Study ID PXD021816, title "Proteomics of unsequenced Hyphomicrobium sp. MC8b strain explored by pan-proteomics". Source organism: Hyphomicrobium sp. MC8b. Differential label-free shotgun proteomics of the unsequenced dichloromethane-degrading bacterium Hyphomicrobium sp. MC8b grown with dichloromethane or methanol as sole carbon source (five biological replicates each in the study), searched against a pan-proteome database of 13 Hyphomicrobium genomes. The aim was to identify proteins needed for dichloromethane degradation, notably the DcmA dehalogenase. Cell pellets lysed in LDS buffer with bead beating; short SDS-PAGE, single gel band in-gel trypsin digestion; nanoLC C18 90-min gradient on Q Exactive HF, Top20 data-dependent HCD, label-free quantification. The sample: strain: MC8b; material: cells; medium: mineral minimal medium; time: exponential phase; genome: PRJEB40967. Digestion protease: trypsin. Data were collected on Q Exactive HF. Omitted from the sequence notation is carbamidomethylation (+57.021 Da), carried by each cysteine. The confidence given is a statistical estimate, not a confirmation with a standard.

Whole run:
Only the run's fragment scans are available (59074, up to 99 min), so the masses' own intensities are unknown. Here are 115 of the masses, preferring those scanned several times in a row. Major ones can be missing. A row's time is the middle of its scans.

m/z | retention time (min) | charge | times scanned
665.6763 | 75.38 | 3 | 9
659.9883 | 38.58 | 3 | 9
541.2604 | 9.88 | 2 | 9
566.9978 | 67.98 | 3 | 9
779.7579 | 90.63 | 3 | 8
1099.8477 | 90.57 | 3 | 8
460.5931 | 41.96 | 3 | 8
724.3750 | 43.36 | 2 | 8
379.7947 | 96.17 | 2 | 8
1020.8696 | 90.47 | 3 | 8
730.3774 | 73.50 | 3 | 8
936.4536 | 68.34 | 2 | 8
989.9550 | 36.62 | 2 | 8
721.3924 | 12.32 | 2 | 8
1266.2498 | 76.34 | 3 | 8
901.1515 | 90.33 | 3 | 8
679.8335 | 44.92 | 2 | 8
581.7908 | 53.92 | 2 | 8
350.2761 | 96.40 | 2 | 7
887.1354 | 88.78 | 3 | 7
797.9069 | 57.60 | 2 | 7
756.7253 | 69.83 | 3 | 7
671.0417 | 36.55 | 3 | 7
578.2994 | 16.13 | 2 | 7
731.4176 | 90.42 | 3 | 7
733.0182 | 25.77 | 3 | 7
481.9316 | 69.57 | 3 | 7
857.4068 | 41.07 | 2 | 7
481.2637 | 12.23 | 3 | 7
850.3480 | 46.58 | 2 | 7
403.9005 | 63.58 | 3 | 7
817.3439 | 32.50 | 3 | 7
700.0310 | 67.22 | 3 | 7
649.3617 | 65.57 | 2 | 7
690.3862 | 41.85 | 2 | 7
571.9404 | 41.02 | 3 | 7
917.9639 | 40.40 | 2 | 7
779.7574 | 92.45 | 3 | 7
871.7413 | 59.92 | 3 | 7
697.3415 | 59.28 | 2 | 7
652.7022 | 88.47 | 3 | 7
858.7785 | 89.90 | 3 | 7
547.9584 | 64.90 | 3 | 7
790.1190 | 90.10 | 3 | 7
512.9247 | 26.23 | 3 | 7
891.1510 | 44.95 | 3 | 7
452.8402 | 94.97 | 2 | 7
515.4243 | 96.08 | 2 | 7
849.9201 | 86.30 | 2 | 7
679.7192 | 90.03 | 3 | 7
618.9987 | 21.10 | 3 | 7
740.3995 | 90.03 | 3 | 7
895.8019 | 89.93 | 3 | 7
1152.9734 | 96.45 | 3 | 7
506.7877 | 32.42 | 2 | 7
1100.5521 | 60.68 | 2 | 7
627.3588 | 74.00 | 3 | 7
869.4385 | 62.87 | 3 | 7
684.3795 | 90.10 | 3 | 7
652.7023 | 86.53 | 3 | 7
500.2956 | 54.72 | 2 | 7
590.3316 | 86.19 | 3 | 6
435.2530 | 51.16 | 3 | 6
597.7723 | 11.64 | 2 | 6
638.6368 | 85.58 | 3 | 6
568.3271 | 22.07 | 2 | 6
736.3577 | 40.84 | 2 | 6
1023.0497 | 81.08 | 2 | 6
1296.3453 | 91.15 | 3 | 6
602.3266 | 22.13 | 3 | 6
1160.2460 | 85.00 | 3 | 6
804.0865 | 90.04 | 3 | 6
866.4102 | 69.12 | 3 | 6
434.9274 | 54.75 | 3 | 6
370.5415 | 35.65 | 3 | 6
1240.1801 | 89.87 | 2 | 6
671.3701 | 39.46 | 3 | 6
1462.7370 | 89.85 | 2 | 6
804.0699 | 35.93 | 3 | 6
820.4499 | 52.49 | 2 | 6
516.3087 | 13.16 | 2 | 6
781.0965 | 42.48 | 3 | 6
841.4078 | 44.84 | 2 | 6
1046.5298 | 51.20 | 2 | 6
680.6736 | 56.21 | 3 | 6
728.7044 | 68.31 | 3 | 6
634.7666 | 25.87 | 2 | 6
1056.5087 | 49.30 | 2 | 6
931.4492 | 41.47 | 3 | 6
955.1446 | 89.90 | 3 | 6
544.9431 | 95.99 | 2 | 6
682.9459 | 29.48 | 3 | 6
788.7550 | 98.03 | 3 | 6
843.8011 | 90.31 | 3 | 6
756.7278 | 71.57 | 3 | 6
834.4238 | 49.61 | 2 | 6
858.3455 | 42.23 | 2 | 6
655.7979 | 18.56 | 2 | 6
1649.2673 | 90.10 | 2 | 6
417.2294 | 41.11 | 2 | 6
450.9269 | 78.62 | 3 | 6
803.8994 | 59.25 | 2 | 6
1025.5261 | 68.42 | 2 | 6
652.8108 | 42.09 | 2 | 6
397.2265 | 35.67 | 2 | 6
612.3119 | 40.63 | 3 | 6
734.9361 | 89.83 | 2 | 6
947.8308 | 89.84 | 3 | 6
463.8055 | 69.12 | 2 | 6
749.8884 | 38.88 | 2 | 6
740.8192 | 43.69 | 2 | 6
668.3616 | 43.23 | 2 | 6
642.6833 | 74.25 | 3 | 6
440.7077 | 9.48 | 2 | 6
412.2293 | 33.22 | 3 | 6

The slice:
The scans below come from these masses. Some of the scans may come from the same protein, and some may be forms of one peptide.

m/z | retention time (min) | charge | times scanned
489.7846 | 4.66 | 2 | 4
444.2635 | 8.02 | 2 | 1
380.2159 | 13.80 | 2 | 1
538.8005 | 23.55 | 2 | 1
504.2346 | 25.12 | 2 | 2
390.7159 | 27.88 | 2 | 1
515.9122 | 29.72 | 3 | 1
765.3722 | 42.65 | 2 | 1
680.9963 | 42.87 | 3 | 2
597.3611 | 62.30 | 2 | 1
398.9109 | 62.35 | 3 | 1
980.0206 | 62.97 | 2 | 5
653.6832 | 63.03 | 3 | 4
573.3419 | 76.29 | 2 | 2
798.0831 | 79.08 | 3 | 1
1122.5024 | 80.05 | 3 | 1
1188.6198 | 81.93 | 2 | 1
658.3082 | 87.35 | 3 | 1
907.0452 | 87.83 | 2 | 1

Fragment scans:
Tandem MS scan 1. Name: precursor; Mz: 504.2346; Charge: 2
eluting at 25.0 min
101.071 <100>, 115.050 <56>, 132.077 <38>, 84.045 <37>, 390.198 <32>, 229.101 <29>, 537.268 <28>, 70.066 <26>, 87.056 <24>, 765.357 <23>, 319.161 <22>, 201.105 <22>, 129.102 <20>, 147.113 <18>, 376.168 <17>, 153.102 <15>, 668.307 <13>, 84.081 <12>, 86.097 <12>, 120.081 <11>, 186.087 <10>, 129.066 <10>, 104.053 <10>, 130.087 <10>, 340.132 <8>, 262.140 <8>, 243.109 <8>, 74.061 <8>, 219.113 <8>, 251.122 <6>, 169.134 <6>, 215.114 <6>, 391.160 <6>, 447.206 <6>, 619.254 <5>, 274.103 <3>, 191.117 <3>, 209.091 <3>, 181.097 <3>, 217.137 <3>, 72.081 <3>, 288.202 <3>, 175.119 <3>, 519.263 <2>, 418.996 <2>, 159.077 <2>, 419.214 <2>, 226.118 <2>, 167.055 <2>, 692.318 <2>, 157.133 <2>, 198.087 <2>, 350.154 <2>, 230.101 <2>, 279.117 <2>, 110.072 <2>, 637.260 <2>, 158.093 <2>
Labelled peaks:
- 147.113: y1
- 262.140: y2
- 319.161: y3
- 390.198: y4
- 537.268: y5
- 668.307: y6
- 765.357: y7
- 115.050: b2
- 243.109: b3
- 129.102: y1-H2O
- 130.087: y1-NH3
- 87.056: a2
- 215.114: a3
- 129.066: internal-AG
- 158.093: internal-GQ-CO
- 186.087: internal-GQ
- 191.117: internal-FA-CO
- 201.105: internal-PM-CO
- 219.113: internal-FA
- 226.118: internal-QP
- 229.101: internal-PM
- 251.122: internal-MF-CO
- 279.117: internal-MF
- 350.154: internal-MFA
- 376.168: internal-PMF
- 391.160: internal-FAGD
- 447.206: internal-PMFA
- 619.254: internal-PMFAGD
- 70.066: Imm-P
- 84.045: Imm-Q-NH3
- 84.081: Imm-K-NH3
- 101.071: Imm-Q
- 104.053: Imm-M
- 120.081: Imm-F
Match: GGQPMFAGDK [99%]
From: a variant or close relative of Glutamine synthetase (SAMN04488557_1075, A0A1I7N2D0, Hyphomicrobium facile)

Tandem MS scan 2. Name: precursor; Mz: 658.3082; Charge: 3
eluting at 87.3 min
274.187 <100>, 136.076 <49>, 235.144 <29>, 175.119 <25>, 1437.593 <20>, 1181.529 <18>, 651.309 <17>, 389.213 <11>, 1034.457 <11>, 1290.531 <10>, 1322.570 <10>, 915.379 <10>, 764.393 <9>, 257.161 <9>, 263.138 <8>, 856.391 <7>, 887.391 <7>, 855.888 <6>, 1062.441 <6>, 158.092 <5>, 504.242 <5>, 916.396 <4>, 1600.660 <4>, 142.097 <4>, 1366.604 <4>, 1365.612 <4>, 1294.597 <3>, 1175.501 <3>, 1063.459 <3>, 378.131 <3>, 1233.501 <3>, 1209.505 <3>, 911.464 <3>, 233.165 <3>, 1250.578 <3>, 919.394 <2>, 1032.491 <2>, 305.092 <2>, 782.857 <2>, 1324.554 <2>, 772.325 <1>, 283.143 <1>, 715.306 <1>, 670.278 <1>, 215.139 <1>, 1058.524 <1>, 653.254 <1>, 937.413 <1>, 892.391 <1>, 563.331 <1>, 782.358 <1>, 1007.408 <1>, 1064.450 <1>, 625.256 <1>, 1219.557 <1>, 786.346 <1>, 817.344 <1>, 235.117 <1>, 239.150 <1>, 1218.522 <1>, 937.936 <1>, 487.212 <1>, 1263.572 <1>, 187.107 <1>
Labelled peaks:
- 175.119: y1
- 274.187: y2
- 389.213: y3
- 504.242: y4
- 651.309: y5
- 764.393: y6
- 911.464: y7
- 1058.524: y8
- 782.358: y13++
- 855.888: y14++
- 937.413: y15++
- 263.138: b2
- 715.306: b6
- 786.346: b7
- 915.379: b8
- 1062.441: b9
- 158.092: y1-NH3
- 257.161: y2-NH3
- 487.212: y4-NH3
- 235.144: a2
- 887.391: a8
- 1034.457: a9
- 378.131: internal-FDD
- 136.076: Imm-Y
- 782.857: y13++ iso1
- 856.391: y14++ iso1
Match: VYFGPEAEFFIFDDVR and a sodium ion in place of a proton (+21.982 Da), position not fixed by the fragments [90%]
From: Glutamine synthetase (SAMN04488557_1075, A0A1I7N2D0, Hyphomicrobium facile)

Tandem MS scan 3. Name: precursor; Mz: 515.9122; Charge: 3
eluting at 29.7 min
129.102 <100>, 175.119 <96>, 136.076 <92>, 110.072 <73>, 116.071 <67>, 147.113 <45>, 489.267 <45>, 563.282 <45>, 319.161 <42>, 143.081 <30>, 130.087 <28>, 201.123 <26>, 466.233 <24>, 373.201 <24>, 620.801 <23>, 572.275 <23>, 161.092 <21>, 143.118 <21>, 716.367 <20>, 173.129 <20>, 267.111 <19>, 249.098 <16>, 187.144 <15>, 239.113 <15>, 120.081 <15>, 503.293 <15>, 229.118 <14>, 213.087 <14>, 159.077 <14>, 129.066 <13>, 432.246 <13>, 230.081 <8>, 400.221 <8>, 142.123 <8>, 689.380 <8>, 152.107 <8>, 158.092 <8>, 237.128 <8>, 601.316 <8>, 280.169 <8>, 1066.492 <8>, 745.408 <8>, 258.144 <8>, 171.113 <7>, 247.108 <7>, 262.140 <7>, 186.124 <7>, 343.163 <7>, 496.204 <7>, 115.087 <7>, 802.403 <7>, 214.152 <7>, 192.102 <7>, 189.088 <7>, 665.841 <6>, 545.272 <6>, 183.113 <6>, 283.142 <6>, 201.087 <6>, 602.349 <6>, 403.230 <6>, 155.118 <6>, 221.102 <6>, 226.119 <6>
Labelled peaks:
- 147.113: y1
- 262.140: y2
- 319.161: y3
- 432.246: y4
- 489.267: y5
- 602.349: y6
- 689.380: y7
- 400.221: b4
- 563.282: b5
- 129.102: y1-H2O
- 130.087: y1-NH3
- 183.113: b2-NH3
- 192.102: b4-NH3++
- 545.272: b5-H2O
- 258.144: internal-SLG
- 343.163: internal-GIGD
- 136.076: Imm-Y
Match: KAEAYM[Oxidation]M[Oxidation]SLGIGDK [50%]; alternatively KAEAYM[Oxidation]M[Oxidation]SLGLGDK [50%]
Leucine and isoleucine cannot be told apart here.
From: Glutamine synthetase (SAMN04488557_1075, A0A1I7N2D0, Hyphomicrobium facile)

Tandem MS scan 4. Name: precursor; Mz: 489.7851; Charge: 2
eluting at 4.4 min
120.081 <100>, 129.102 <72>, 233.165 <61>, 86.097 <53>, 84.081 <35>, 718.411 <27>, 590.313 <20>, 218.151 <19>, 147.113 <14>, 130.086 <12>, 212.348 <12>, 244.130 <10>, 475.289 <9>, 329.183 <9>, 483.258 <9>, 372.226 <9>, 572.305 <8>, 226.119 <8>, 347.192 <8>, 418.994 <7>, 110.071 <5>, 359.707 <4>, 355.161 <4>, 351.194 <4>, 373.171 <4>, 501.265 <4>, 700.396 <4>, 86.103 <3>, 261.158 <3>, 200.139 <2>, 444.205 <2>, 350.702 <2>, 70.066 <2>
Labelled peaks:
- 147.113: y1
- 218.151: y2
- 347.192: y3
- 475.289: y4
- 590.313: y5
- 718.411: y6
- 359.707: y6++
- 261.158: b2
- 129.102: y1-H2O
- 130.086: y1-NH3
- 200.139: y2-H2O
- 329.183: y3-H2O
- 572.305: y5-H2O
- 700.396: y6-H2O
- 350.702: y6-H2O++
- 351.194: y6-NH3++
- 372.226: b3-NH3
- 244.130: b4-NH3++
- 233.165: a2
- 355.161: internal-DKE-H2O
- 373.171: internal-DKE
- 444.205: internal-DKEA
- 501.265: internal-KDKE
- 84.081: Imm-K-NH3
- 86.097: Imm-L/I
- 120.081: Imm-F
Match: FIKDKEAK [99%]
From: Glutamine synthetase (SAMN04488557_1075, A0A1I7N2D0, Hyphomicrobium facile)

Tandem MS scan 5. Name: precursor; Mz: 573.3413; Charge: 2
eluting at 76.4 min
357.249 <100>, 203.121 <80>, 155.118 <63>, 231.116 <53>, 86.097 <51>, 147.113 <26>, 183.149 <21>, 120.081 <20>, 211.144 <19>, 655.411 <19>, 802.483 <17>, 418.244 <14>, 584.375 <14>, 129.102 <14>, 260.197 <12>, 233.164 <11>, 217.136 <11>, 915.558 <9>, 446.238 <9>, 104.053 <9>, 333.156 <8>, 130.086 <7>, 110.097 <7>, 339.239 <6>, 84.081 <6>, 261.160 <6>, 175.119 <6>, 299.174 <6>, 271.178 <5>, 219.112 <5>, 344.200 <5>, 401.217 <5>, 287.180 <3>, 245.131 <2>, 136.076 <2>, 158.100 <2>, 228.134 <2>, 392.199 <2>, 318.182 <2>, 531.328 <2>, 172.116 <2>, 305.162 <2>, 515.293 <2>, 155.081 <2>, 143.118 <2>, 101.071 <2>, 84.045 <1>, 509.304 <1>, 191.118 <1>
Labelled peaks:
- 147.113: y1
- 260.197: y2
- 357.249: y3
- 584.375: y6
- 655.411: y7
- 802.483: y8
- 915.558: y9
- 231.116: b2
- 344.200: b3
- 129.102: y1-H2O
- 130.086: y1-NH3
- 339.239: y3-H2O
- 515.293: y10-NH3++
- 203.121: a2
- 183.149: internal-IP-CO
- 191.118: internal-FA-CO
- 211.144: internal-IP
- 217.136: internal-MI-CO
- 219.112: internal-FA
- 228.134: internal-GGI
- 233.164: internal-IF-CO
- 245.131: internal-MI
- 261.160: internal-IF
- 299.174: internal-AGGI
- 333.156: internal-FAGG
- 392.199: internal-MIF
- 84.081: Imm-K-NH3
- 86.097: Imm-L/I
- 104.053: Imm-M
- 120.081: Imm-F
Match: VMIFAGGIPLK [99%]
From: Uncharacterized conserved protein GlcG, DUF336 family (SAMN04488557_3232, A0A1I7NSI8, Hyphomicrobium facile)

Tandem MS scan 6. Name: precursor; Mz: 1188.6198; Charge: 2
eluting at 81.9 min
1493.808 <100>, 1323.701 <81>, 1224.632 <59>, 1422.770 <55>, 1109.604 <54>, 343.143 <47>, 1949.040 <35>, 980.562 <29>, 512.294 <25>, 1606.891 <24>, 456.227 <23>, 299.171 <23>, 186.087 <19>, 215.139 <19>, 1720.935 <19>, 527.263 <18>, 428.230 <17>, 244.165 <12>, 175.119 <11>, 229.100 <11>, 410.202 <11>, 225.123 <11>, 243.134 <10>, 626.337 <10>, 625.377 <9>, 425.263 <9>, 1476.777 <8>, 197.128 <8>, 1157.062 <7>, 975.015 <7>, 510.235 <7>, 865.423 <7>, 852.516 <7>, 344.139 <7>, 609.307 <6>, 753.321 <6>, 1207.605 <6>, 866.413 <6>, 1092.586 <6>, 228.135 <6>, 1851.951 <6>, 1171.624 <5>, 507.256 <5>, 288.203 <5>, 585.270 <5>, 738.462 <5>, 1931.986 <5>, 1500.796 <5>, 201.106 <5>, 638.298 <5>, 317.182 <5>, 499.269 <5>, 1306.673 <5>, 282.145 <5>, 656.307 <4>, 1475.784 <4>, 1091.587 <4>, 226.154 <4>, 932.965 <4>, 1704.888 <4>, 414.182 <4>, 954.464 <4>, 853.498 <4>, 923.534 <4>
Labelled peaks:
- 175.119: y1
- 288.203: y2
- 425.263: y3
- 512.294: y4
- 625.377: y5
- 738.462: y6
- 923.534: y8
- 980.562: y9
- 1109.604: y10
- 1224.632: y11
- 1323.701: y12
- 1422.770: y13
- 1493.808: y14
- 1606.891: y15
- 1720.935: y16
- 1949.040: y18
- 975.015: y18++
- 243.134: b2
- 656.307: b6
- 954.464: b9
- 1091.587: y10-H2O
- 1092.586: y10-NH3
- 1207.605: y11-NH3
- 1306.673: y12-NH3
- 1475.784: y14-H2O
- 1476.777: y14-NH3
- 1931.986: y18-NH3
- 225.123: b2-H2O
- 282.145: b3-H2O
- 410.202: b4-H2O
- 507.256: b5-H2O
- 638.298: b6-H2O
- 753.321: b7-NH3
- 865.423: b8-H2O
- 866.413: b8-NH3
- 215.139: a2
- 186.087: internal-GQ
- 201.106: internal-PM-CO
- 228.135: internal-NI
- 229.100: internal-PM
- 299.171: internal-IGQ
- 343.143: internal-PMN
- 414.182: internal-GQPM
- 456.227: internal-PMNI
- 527.263: internal-PMNIA
- 626.337: internal-PMNIAV
Match: EIGQPMNIAVVDEGANLISHIR [99%]
From: Uncharacterized conserved protein GlcG, DUF336 family (SAMN04488557_3232, A0A1I7NSI8, Hyphomicrobium facile)

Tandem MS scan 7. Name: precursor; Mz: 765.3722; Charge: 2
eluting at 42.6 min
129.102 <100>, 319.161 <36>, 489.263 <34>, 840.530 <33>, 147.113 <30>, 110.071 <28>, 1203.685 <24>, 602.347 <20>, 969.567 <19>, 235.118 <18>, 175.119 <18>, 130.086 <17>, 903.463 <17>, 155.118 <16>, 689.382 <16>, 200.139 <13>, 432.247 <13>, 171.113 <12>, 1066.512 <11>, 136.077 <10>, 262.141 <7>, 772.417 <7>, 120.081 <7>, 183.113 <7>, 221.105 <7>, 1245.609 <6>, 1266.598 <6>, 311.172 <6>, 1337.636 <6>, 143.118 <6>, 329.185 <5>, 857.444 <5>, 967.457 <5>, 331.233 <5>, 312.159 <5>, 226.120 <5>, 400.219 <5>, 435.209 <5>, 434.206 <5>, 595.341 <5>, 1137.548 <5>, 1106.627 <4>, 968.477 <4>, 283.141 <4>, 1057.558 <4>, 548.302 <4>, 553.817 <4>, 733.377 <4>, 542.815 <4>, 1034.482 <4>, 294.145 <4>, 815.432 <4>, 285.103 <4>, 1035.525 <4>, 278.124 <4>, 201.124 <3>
Labelled peaks:
- 147.113: y1
- 262.141: y2
- 319.161: y3
- 432.247: y4
- 489.263: y5
- 602.347: y6
- 689.382: y7
- 967.457: y9
- 200.139: b2
- 329.185: b3
- 400.219: b4
- 129.102: y1-H2O
- 130.086: y1-NH3
- 903.463: y9-CH4SO
- 1266.598: y12-CH4SO
- 1337.636: y13-CH4SO
- 183.113: b2-NH3
- 311.172: b3-H2O
- 312.159: b3-NH3
- 136.077: Imm-Y
Match: KAEAYM[Oxidation]MSLGIGDK [35%]; alternatively KAEAYM[Oxidation]MSLGLGDK [35%]; alternatively KAEAYMM[Oxidation]SLGIGDK [25%]
From: Glutamine synthetase (SAMN04488557_1075, A0A1I7N2D0, Hyphomicrobium facile)

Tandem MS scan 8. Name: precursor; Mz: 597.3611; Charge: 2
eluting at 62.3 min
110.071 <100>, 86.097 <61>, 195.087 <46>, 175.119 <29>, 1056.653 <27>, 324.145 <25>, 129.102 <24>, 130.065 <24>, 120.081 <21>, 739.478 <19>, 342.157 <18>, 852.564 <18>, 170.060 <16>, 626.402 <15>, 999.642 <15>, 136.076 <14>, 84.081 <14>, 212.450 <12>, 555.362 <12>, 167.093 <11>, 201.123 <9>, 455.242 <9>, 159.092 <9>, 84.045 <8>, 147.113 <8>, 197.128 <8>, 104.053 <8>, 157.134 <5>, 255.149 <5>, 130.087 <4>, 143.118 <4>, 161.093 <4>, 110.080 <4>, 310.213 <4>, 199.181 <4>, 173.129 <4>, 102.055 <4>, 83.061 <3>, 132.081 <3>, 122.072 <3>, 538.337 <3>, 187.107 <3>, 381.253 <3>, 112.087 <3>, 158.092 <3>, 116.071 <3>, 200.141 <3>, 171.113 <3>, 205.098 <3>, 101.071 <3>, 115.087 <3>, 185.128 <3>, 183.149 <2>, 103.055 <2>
Labelled peaks:
- 175.119: y1
- 555.362: y5
- 626.402: y6
- 739.478: y7
- 852.564: y8
- 999.642: y9
- 1056.653: y10
- 195.087: b2
- 342.157: b3
- 455.242: b4
- 158.092: y1-NH3
- 538.337: y5-NH3
- 324.145: b3-H2O
- 167.093: a2
- 157.134: internal-LA-CO
- 185.128: internal-LA
- 197.128: internal-PV
- 205.098: internal-GF
- 310.213: internal-PVL
- 381.253: internal-LAPV
- 86.097: Imm-L/I
- 110.071: Imm-H
- 112.087: Imm-R-NH3
- 120.081: Imm-F
Match: HGFLLAPVLAR [99%]
From: D-amino-acid oxidase (SAMN04488557_0554, A0A1I7MWF1, Hyphomicrobium facile)

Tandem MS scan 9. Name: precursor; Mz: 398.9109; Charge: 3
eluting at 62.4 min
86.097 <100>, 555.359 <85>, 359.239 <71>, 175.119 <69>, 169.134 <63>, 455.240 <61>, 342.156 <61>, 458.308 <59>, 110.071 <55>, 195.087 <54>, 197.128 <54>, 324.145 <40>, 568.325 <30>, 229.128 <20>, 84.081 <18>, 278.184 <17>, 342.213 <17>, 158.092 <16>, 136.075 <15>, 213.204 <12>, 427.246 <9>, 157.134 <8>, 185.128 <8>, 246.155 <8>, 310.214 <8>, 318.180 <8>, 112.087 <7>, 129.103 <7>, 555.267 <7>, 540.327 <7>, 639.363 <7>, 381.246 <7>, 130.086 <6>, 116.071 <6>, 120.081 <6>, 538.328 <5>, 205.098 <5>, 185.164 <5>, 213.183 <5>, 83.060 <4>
Labelled peaks:
- 175.119: y1
- 246.155: y2
- 359.239: y3
- 458.308: y4
- 555.359: y5
- 278.184: y5++
- 195.087: b2
- 342.156: b3
- 455.240: b4
- 568.325: b5
- 639.363: b6
- 158.092: y1-NH3
- 229.128: y2-NH3
- 342.213: y3-NH3
- 324.145: b3-H2O
- 427.246: a4
- 540.327: a5
- 157.134: internal-LA-CO
- 169.134: internal-PV-CO
- 185.128: internal-LA
- 197.128: internal-PV
- 205.098: internal-GF
- 310.214: internal-PVL
- 318.180: internal-GFL
- 381.246: internal-LAPV
- 86.097: Imm-L/I
- 110.071: Imm-H
- 112.087: Imm-R-NH3
- 120.081: Imm-F
Match: HGFLLAPVLAR with an M+1 precursor [99%]
From: D-amino-acid oxidase (SAMN04488557_0554, A0A1I7MWF1, Hyphomicrobium facile)

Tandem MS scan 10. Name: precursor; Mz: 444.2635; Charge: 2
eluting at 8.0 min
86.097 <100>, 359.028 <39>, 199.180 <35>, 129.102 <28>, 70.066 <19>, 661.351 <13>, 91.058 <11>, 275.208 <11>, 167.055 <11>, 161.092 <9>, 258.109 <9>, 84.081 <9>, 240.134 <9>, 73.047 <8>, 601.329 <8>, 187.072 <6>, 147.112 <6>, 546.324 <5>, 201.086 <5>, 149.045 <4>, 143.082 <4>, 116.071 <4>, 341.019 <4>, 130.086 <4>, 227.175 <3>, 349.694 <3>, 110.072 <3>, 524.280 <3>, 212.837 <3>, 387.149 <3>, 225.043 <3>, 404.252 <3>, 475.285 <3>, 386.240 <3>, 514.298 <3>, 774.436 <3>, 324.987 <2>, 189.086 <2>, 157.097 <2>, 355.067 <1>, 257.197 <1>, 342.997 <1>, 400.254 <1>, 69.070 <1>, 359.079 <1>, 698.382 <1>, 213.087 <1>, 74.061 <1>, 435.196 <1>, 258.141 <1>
Labelled peaks:
- 147.112: y1
- 275.208: y2
- 404.252: y3
- 475.285: y4
- 546.324: y5
- 661.351: y6
- 774.436: y7
- 227.175: b2
- 129.102: y1-H2O
- 130.086: y1-NH3
- 257.197: y2-H2O
- 386.240: y3-H2O
- 199.180: a2
- 143.082: internal-AA
- 187.072: internal-DA
- 201.086: internal-AE
- 258.109: internal-DAA
- 387.149: internal-DAAE
- 84.081: Imm-K-NH3
- 86.097: Imm-L/I
Match: IIDAAEKK [99%]
From: Uncharacterized conserved protein GlcG, DUF336 family (SAMN04488557_3232, A0A1I7NSI8, Hyphomicrobium facile)

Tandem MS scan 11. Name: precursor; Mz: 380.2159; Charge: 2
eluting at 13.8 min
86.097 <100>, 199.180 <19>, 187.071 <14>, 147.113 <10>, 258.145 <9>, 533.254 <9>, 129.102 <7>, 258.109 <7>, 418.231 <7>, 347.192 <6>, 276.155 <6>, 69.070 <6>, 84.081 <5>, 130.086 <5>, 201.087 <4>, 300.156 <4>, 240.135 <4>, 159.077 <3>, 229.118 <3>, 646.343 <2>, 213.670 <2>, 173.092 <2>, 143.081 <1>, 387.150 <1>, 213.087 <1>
Against scan 10, this peptide measures about 128.10 Da lighter. Recurring here: scan 10's y1. Shifted by that mass: that scan's y3 to 276.155 (y2 here), y4 to 347.192 (y3 here), y5 to 418.231 (y4 here), y6 to 533.254 (y5 here), y7 to 646.343 (y6 here).
Labelled peaks:
- 147.113: y1
- 276.155: y2
- 347.192: y3
- 418.231: y4
- 533.254: y5
- 646.343: y6
- 129.102: y1-H2O
- 130.086: y1-NH3
- 258.145: y2-H2O
- 199.180: a2
- 143.081: internal-AA
- 159.077: internal-DA-CO
- 173.092: internal-AE-CO
- 187.071: internal-DA
- 201.087: internal-AE
- 229.118: internal-ID
- 258.109: internal-DAA
- 300.156: internal-IDA
- 387.150: internal-DAAE
- 84.081: Imm-K-NH3
- 86.097: Imm-L/I
Match: IIDAAEK [99%]
From: Uncharacterized conserved protein GlcG, DUF336 family (SAMN04488557_3232, A0A1I7NSI8, Hyphomicrobium facile)

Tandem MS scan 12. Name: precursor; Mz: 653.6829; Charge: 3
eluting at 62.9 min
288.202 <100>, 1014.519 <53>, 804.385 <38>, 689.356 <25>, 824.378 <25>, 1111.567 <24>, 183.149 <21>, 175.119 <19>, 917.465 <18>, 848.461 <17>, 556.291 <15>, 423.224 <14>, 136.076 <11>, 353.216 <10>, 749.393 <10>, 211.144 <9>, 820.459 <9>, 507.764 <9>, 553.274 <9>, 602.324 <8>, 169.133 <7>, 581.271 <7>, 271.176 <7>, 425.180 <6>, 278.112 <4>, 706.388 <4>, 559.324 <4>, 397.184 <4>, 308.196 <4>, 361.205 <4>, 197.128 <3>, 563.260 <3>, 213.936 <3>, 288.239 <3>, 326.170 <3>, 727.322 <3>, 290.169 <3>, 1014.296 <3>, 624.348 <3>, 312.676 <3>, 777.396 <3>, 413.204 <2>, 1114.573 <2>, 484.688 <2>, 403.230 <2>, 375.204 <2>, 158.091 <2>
Labelled peaks:
- 175.119: y1
- 288.202: y2
- 403.230: y3
- 602.324: y5
- 689.356: y6
- 804.385: y7
- 917.465: y8
- 1014.519: y9
- 507.764: y9++
- 1111.567: y10
- 556.291: y10++
- 749.393: b7
- 375.204: b7++
- 848.461: b8
- 158.091: y1-NH3
- 271.176: y2-NH3
- 211.144: b2-NH3
- 169.133: internal-PV-CO
- 197.128: internal-PV
- 278.112: internal-GGY
- 308.196: internal-PPI
- 326.170: internal-PID
- 413.204: internal-PIDS
- 423.224: internal-PPID
- 425.180: internal-GGYF
- 136.076: Imm-Y
Match: VKGGYFPVPPIDSAQDIR [99%]
From: Glutamine synthetase (SAMN04488557_1075, A0A1I7N2D0, Hyphomicrobium facile)

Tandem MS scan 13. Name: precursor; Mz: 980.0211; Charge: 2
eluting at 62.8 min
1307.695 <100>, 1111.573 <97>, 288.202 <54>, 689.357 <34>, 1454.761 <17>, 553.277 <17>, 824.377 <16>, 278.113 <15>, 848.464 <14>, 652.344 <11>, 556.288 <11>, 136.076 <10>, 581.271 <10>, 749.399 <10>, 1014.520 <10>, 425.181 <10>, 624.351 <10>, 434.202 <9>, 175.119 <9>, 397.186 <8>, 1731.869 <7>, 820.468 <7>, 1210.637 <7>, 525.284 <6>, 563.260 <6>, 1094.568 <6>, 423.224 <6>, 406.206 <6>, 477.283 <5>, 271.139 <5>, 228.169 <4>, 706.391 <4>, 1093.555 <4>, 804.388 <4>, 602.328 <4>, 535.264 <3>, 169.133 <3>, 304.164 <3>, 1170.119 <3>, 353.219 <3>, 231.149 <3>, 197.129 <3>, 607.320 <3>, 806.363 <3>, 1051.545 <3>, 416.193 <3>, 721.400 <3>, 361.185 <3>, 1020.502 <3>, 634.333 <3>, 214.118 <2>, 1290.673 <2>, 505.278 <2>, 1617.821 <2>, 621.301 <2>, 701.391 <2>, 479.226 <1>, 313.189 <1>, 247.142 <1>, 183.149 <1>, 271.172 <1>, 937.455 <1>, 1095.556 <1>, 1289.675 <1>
Same neutral mass as scan 12, in a different charge state and at about the same time. The peaks in common include scan 12's y1, y2, y5, y6, y7, y9, y10 and y10++.
Labelled peaks:
- 175.119: y1
- 288.202: y2
- 602.328: y5
- 689.357: y6
- 804.388: y7
- 1014.520: y9
- 1111.573: y10
- 556.288: y10++
- 1210.637: y11
- 1307.695: y12
- 1454.761: y13
- 1617.821: y14
- 1731.869: y16
- 228.169: b2
- 505.278: b5
- 652.344: b6
- 749.399: b7
- 848.464: b8
- 1093.555: y10-H2O
- 1289.675: y12-H2O
- 1290.673: y12-NH3
- 634.333: b6-H2O
- 477.283: a5
- 624.351: a6
- 721.400: a7
- 820.468: a8
- 169.133: internal-PV-CO
- 197.129: internal-PV
- 278.113: internal-GGY
- 406.206: internal-KGGY
- 423.224: internal-PPID
- 425.181: internal-GGYF
- 136.076: Imm-Y
Match: VKGGYFPVPPIDSAQDIR [99%]
From: Glutamine synthetase (SAMN04488557_1075, A0A1I7N2D0, Hyphomicrobium facile)

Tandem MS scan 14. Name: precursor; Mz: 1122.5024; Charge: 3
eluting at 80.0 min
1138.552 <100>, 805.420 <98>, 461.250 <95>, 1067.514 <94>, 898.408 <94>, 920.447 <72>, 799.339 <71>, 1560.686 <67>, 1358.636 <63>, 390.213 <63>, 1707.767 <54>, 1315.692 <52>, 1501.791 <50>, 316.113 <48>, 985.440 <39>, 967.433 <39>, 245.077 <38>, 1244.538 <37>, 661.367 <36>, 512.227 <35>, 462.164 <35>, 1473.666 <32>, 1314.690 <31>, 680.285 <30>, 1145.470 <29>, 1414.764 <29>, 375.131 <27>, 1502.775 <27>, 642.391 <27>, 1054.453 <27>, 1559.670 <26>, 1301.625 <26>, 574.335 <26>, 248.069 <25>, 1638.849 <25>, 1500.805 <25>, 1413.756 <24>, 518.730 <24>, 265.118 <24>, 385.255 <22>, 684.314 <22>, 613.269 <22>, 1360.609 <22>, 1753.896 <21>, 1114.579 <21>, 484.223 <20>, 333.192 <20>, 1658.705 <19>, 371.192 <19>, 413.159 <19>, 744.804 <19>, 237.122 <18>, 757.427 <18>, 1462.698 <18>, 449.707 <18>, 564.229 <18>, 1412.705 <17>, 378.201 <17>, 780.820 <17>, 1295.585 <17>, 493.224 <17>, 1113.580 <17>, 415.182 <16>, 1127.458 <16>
Labelled peaks:
- 333.192: y2
- 390.213: y3
- 461.250: y4
- 574.335: y5
- 661.367: y6
- 805.420: y8
- 920.447: y9
- 1067.514: y10
- 1138.552: y11
- 1301.625: y12
- 1358.636: y13
- 1473.666: y14
- 1560.686: y15
- 1707.767: y16
- 1658.705: b15
- 613.269: b11-NH3++
- 248.069: internal-SC
- 462.164: internal-DVSC
Match: MQHVTADVSCIDDSVFSDGYAFDGSSIAGWK [90%]
From: a variant or close relative of Glutamine synthetase (SAMN04488557_1075, A0A1I7N2D0, Hyphomicrobium facile)

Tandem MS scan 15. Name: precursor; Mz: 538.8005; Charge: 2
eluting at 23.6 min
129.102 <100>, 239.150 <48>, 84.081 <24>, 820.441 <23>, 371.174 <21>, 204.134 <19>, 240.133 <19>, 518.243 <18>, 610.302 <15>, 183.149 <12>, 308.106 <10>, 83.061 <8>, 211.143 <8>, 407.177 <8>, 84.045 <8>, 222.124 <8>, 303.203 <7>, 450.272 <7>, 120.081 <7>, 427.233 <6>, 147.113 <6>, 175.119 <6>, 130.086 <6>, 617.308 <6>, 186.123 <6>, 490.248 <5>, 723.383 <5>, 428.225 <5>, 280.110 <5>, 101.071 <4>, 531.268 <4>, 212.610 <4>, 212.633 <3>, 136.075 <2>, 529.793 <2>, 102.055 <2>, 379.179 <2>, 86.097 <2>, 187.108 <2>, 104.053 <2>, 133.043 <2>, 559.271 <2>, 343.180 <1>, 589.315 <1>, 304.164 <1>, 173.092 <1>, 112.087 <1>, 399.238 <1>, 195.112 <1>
Labelled peaks:
- 147.113: y1
- 204.134: y2
- 303.203: y3
- 450.272: y4
- 610.302: y5
- 723.383: y6
- 820.441: y7
- 129.102: y1-H2O
- 130.086: y1-NH3
- 186.123: y2-H2O
- 187.108: y2-NH3
- 239.150: b2-H2O
- 240.133: b2-NH3
- 101.071: a1
- 529.793: prec-H2O++
- 304.164: internal-FVG
- 371.174: internal-PIC
- 407.177: internal-CFV
- 518.243: internal-PICF
- 617.308: internal-PICFV
- 84.045: Imm-Q-NH3
- 84.081: Imm-K-NH3
- 86.097: Imm-L/I
- 120.081: Imm-F
- 133.043: Imm-C(cam)
Match: QKPICFVGK [99%]

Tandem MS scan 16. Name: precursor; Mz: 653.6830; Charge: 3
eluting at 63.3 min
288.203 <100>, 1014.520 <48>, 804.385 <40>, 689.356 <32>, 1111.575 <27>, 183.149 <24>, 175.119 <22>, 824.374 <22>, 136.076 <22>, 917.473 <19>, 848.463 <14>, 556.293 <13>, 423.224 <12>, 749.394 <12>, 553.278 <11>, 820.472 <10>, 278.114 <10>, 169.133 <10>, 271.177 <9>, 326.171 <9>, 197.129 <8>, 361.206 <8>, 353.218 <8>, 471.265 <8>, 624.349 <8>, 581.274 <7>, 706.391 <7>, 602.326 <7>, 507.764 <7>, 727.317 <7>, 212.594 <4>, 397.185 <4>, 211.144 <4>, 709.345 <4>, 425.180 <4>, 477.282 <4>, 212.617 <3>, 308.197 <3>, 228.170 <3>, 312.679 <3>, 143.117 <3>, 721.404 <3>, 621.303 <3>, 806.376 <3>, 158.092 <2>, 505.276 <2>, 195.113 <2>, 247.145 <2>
The same precursor as scan 12 and at about the same time. Recurring here: scan 12's y5, y6, y7, y8, y9, y9++, y10 and y10++.
Labelled peaks:
- 175.119: y1
- 288.203: y2
- 602.326: y5
- 689.356: y6
- 804.385: y7
- 917.473: y8
- 1014.520: y9
- 507.764: y9++
- 1111.575: y10
- 556.293: y10++
- 228.170: b2
- 505.276: b5
- 749.394: b7
- 848.463: b8
- 158.092: y1-NH3
- 271.177: y2-NH3
- 211.144: b2-NH3
- 477.282: a5
- 721.404: a7
- 820.472: a8
- 169.133: internal-PV-CO
- 195.113: internal-PP
- 197.129: internal-PV
- 278.114: internal-GGY
- 308.197: internal-PPI
- 326.171: internal-PID
- 423.224: internal-PPID
- 425.180: internal-GGYF
- 136.076: Imm-Y
Match: VKGGYFPVPPIDSAQDIR [99%]
From: Glutamine synthetase (SAMN04488557_1075, A0A1I7N2D0, Hyphomicrobium facile)

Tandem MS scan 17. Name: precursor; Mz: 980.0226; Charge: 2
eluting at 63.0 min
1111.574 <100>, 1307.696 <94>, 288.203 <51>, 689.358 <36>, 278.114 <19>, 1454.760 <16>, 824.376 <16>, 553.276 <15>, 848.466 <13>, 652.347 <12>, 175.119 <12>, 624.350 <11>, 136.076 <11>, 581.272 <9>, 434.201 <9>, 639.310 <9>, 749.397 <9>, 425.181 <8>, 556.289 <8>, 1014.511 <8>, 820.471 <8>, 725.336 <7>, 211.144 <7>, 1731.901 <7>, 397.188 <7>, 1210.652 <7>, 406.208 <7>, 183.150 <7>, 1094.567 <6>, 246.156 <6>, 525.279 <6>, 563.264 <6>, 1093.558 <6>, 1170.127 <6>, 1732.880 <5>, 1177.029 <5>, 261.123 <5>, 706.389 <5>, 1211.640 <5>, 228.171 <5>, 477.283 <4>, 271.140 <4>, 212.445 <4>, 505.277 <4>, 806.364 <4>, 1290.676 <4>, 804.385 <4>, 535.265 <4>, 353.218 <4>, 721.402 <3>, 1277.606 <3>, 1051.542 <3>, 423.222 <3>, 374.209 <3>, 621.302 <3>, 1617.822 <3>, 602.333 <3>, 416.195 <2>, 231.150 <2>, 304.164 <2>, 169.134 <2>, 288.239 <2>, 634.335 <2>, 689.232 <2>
Same precursor as scan 13 and at about the same time. Shared peaks include scan 13's y6, y7, y10, y10++, y11, y12, y13 and y14.
Labelled peaks:
- 175.119: y1
- 288.203: y2
- 689.358: y6
- 804.385: y7
- 1111.574: y10
- 556.289: y10++
- 1210.652: y11
- 1307.696: y12
- 1454.760: y13
- 1617.822: y14
- 228.171: b2
- 505.277: b5
- 652.347: b6
- 749.397: b7
- 848.466: b8
- 1093.558: y10-H2O
- 1290.676: y12-NH3
- 211.144: b2-NH3
- 634.335: b6-H2O
- 477.283: a5
- 624.350: a6
- 721.402: a7
- 820.471: a8
- 278.114: internal-GGY
- 406.208: internal-KGGY
- 423.222: internal-PPID
- 425.181: internal-GGYF
- 136.076: Imm-Y
- 1094.567: y10-H2O iso1
Match: VKGGYFPVPPIDSAQDIR [99%]
From: Glutamine synthetase (SAMN04488557_1075, A0A1I7N2D0, Hyphomicrobium facile)

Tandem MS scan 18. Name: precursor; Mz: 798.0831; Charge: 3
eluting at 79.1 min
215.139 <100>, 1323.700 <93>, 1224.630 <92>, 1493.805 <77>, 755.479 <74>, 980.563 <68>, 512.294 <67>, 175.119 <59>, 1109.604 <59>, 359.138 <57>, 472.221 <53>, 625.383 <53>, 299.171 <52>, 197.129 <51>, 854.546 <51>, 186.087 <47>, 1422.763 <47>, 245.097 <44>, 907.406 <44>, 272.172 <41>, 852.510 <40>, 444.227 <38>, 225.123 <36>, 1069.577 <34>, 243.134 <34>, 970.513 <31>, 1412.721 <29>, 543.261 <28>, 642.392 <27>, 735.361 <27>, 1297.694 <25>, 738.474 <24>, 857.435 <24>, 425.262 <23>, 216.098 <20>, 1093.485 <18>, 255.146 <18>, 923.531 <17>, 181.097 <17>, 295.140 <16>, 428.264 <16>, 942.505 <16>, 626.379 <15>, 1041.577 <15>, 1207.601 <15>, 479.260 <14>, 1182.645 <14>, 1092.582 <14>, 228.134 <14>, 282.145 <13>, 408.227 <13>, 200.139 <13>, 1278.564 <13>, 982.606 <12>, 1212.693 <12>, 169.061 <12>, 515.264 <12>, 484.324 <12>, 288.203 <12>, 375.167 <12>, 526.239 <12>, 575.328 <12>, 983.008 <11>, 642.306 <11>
Compared with scan 6, this peptide measures about 16.00 Da heavier. The peaks in common include scan 6's y4, y5, y9, y10, y11, y12, y13 and y14. Moved by the same mass, divided by the ion's charge: scan 6's y18++ to 983.008.
Labelled peaks:
- 175.119: y1
- 288.203: y2
- 425.262: y3
- 512.294: y4
- 625.383: y5
- 852.510: y7
- 980.563: y9
- 1109.604: y10
- 1224.630: y11
- 1323.700: y12
- 1422.763: y13
- 1493.805: y14
- 983.008: y18++
- 243.134: b2
- 1092.582: y10-NH3
- 1207.601: y11-NH3
- 225.123: b2-H2O
- 282.145: b3-H2O
- 215.139: a2
- 186.087: internal-GQ
- 200.139: internal-NI-CO
- 228.134: internal-NI
- 245.097: internal-PM[Oxidation]
- 299.171: internal-IGQ
- 359.138: internal-PM[Oxidation]N
- 375.167: internal-M[Oxidation]NI
- 472.221: internal-PM[Oxidation]NI
- 543.261: internal-PM[Oxidation]NIA
Match: EIGQPM[Oxidation]NIAVVDEGANLISHIR [99%]
From: Uncharacterized conserved protein GlcG, DUF336 family (SAMN04488557_3232, A0A1I7NSI8, Hyphomicrobium facile)

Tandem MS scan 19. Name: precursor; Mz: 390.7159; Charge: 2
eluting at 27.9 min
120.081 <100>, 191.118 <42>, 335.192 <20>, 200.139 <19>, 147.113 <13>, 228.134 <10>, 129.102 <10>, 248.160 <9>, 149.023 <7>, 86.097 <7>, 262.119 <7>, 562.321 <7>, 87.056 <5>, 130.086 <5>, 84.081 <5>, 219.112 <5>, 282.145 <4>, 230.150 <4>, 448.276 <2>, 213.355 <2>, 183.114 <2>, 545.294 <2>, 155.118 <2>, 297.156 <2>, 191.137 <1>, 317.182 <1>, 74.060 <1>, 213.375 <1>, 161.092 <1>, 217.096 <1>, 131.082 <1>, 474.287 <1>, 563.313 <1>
Labelled peaks:
- 147.113: y1
- 248.160: y2
- 335.192: y3
- 448.276: y4
- 562.321: y5
- 219.112: b2
- 129.102: y1-H2O
- 130.086: y1-NH3
- 230.150: y2-H2O
- 317.182: y3-H2O
- 545.294: y5-NH3
- 191.118: a2
- 200.139: internal-NI-CO
- 228.134: internal-NI
- 262.119: internal-FN
- 74.060: Imm-T
- 84.081: Imm-K-NH3
- 86.097: Imm-L/I
- 87.056: Imm-N
- 120.081: Imm-F
Match: AFNISTK [99%]
From: Uncharacterized conserved protein GlcG, DUF336 family (SAMN04488557_3232, A0A1I7NSI8, Hyphomicrobium facile)

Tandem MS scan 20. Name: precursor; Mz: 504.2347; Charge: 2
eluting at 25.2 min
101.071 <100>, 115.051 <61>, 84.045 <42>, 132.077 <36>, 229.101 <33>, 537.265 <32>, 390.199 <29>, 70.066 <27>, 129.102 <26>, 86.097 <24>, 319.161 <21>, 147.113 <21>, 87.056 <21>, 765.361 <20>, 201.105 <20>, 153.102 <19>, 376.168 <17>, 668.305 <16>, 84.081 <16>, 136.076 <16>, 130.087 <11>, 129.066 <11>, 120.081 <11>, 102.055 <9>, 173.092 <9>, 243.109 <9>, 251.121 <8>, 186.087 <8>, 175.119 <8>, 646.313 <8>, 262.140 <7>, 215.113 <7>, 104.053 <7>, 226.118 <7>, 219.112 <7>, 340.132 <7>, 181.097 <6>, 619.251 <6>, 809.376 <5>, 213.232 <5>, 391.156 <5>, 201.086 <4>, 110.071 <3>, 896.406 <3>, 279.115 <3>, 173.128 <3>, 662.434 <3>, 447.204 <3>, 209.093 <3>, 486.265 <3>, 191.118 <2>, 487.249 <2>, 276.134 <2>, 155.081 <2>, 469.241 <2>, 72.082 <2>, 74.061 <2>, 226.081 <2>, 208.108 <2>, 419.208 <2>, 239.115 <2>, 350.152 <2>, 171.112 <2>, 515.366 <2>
The same precursor as scan 1 and at about the same time. Shared peaks include scan 1's b3, y1, y2, y3, y4, y5, y6 and y7.
Labelled peaks:
- 147.113: y1
- 262.140: y2
- 319.161: y3
- 390.199: y4
- 537.265: y5
- 668.305: y6
- 765.361: y7
- 115.051: b2
- 243.109: b3
- 129.102: y1-H2O
- 130.087: y1-NH3
- 226.081: b3-NH3
- 87.056: a2
- 215.113: a3
- 276.134: internal-FAG
- 350.152: internal-MFA
- 376.168: internal-PMF
- 447.204: internal-PMFA
- 619.251: internal-PMFAGD
- 70.066: Imm-P
- 84.045: Imm-Q-NH3
- 84.081: Imm-K-NH3
- 101.071: Imm-Q
- 104.053: Imm-M
- 120.081: Imm-F
Match: GGQPMFAGDK [99%]
From: a variant or close relative of Glutamine synthetase (SAMN04488557_1075, A0A1I7N2D0, Hyphomicrobium facile)

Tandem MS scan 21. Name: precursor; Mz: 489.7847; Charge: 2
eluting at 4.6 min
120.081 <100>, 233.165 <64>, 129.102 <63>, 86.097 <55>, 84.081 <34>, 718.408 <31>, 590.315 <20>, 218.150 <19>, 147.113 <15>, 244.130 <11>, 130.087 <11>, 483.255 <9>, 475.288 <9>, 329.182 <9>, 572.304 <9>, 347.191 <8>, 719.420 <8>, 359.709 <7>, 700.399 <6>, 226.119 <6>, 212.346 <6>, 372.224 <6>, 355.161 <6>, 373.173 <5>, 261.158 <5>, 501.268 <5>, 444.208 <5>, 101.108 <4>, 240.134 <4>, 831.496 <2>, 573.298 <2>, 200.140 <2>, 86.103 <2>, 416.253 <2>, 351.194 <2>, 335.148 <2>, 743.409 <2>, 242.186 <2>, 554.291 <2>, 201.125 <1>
The same precursor as scan 4 and at about the same time. The peaks in common include scan 4's b2, y1, y2, y3, y4, y5, y6 and y6++.
Labelled peaks:
- 147.113: y1
- 218.150: y2
- 347.191: y3
- 475.288: y4
- 590.315: y5
- 718.408: y6
- 359.709: y6++
- 831.496: y7
- 416.253: y7++
- 261.158: b2
- 129.102: y1-H2O
- 130.087: y1-NH3
- 200.140: y2-H2O
- 201.125: y2-NH3
- 329.182: y3-H2O
- 572.304: y5-H2O
- 700.399: y6-H2O
- 351.194: y6-NH3++
- 372.224: b3-NH3
- 244.130: b4-NH3++
- 743.409: b6-H2O
- 233.165: a2
- 242.186: internal-IK
- 355.161: internal-DKE-H2O
- 373.173: internal-DKE
- 444.208: internal-DKEA
- 501.268: internal-KDKE
- 84.081: Imm-K-NH3
- 86.097: Imm-L/I
- 101.108: Imm-K
- 120.081: Imm-F
Match: FIKDKEAK [99%]
From: Glutamine synthetase (SAMN04488557_1075, A0A1I7N2D0, Hyphomicrobium facile)

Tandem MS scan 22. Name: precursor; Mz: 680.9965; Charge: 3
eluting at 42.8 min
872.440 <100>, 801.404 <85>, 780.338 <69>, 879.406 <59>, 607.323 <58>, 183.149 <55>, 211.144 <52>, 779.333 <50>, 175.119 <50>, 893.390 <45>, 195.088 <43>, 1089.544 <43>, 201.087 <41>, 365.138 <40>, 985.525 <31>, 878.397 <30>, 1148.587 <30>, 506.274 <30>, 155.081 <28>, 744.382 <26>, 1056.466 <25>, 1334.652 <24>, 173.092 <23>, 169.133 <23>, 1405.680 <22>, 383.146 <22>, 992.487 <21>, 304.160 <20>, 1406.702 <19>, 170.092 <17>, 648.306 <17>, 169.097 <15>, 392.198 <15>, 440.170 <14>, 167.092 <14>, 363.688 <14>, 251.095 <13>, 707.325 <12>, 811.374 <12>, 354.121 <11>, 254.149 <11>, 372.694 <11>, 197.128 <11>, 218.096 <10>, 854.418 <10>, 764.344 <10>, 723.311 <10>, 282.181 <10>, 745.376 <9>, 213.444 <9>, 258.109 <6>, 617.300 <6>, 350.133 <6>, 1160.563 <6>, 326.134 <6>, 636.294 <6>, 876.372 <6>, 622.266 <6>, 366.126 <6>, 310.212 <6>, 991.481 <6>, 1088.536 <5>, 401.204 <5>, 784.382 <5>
Labelled peaks: none
Match: none found

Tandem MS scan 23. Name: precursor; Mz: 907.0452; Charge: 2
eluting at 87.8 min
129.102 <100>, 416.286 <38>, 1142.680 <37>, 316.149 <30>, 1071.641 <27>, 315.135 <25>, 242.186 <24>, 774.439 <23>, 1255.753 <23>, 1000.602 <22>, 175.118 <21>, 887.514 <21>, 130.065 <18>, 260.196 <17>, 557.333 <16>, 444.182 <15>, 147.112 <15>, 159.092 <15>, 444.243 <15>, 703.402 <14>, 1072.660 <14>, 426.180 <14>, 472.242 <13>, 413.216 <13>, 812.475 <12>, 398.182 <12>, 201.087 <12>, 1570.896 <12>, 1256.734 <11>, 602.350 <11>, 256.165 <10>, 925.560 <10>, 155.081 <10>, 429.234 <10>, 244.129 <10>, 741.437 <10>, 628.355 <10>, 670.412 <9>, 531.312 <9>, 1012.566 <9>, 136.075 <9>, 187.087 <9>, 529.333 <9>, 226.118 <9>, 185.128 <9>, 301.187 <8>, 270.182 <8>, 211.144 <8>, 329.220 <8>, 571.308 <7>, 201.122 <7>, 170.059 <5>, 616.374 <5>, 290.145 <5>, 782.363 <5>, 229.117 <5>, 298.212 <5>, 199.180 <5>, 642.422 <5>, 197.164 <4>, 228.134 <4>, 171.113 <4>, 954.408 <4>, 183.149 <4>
Labelled peaks:
- 147.112: y1
- 260.196: y2
- 416.286: y4
- 531.312: y5
- 602.350: y6
- 703.402: y7
- 774.439: y8
- 887.514: y9
- 1000.602: y10
- 1071.641: y11
- 1142.680: y12
- 1255.753: y13
- 1570.896: y16
- 242.186: b2
- 329.220: b3
- 444.243: b4
- 557.333: b5
- 670.412: b6
- 741.437: b7
- 812.475: b8
- 925.560: b9
- 129.102: y1-H2O
- 529.333: a5
- 185.128: internal-LA
- 201.122: internal-DL-CO
- 226.118: internal-ATA-H2O
- 229.117: internal-DL
- 244.129: internal-ATA
- 256.165: internal-LAA
- 270.182: internal-GVL
- 298.212: internal-LLA
- 316.149: internal-SDL
- 429.234: internal-SDLL
Match: LKSDLLAALLATADGVLK with an M+1 precursor [99%]

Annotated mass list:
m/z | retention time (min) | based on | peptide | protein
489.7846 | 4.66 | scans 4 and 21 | FIKDKEAK | Glutamine synthetase (A0A1I7N2D0)
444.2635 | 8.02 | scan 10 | IIDAAEKK | Uncharacterized conserved protein GlcG, DUF336 family (A0A1I7NSI8)
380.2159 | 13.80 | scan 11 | IIDAAEK | Uncharacterized conserved protein GlcG, DUF336 family (A0A1I7NSI8)
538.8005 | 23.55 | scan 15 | QKPICFVGK | -
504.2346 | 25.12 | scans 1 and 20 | GGQPMFAGDK | a variant or close relative of Glutamine synthetase (A0A1I7N2D0)
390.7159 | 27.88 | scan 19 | AFNISTK | Uncharacterized conserved protein GlcG, DUF336 family (A0A1I7NSI8)
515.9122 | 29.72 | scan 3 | KAEAYM[Oxidation]M[Oxidation]SLGIGDK (I or L uncertain) | Glutamine synthetase (A0A1I7N2D0)
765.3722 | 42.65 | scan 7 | KAEAYM[Oxidation]MSLGIGDK (site uncertain) | Glutamine synthetase (A0A1I7N2D0)
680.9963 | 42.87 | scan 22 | unlabelled | -
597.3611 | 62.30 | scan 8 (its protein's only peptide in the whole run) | HGFLLAPVLAR | D-amino-acid oxidase (A0A1I7MWF1) (rests on one peptide)
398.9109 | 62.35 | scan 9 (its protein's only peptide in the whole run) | HGFLLAPVLAR with an M+1 precursor | D-amino-acid oxidase (A0A1I7MWF1) (rests on one peptide)
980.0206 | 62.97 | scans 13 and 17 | VKGGYFPVPPIDSAQDIR | Glutamine synthetase (A0A1I7N2D0)
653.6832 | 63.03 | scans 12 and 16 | VKGGYFPVPPIDSAQDIR | Glutamine synthetase (A0A1I7N2D0)
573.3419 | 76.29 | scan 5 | VMIFAGGIPLK | Uncharacterized conserved protein GlcG, DUF336 family (A0A1I7NSI8)
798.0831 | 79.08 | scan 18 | EIGQPM[Oxidation]NIAVVDEGANLISHIR | Uncharacterized conserved protein GlcG, DUF336 family (A0A1I7NSI8)
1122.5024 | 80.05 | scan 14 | MQHVTADVSCIDDSVFSDGYAFDGSSIAGWK | a variant or close relative of Glutamine synthetase (A0A1I7N2D0)
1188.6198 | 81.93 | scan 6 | EIGQPMNIAVVDEGANLISHIR | Uncharacterized conserved protein GlcG, DUF336 family (A0A1I7NSI8)
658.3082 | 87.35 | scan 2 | VYFGPEAEFFIFDDVR with a sodium ion in place of a proton (+21.982 Da) (unlocalised) | Glutamine synthetase (A0A1I7N2D0)
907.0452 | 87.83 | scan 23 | LKSDLLAALLATADGVLK with an M+1 precursor | -

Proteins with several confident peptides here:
- Scans 1, 2, 3, 4, 7, 12, 13, 14, 16, 17, 20 and 21: 6 peptides of Glutamine synthetase (SAMN04488557_1075, A0A1I7N2D0, Hyphomicrobium facile) or of its close relatives.
- Scans 5, 6, 10, 11, 18 and 19: 5 peptides of Uncharacterized conserved protein GlcG, DUF336 family (SAMN04488557_3232, A0A1I7NSI8, Hyphomicrobium facile). These scans cover residues 10-17, 20-41, 62-68 and 91-101 of its 134 residues.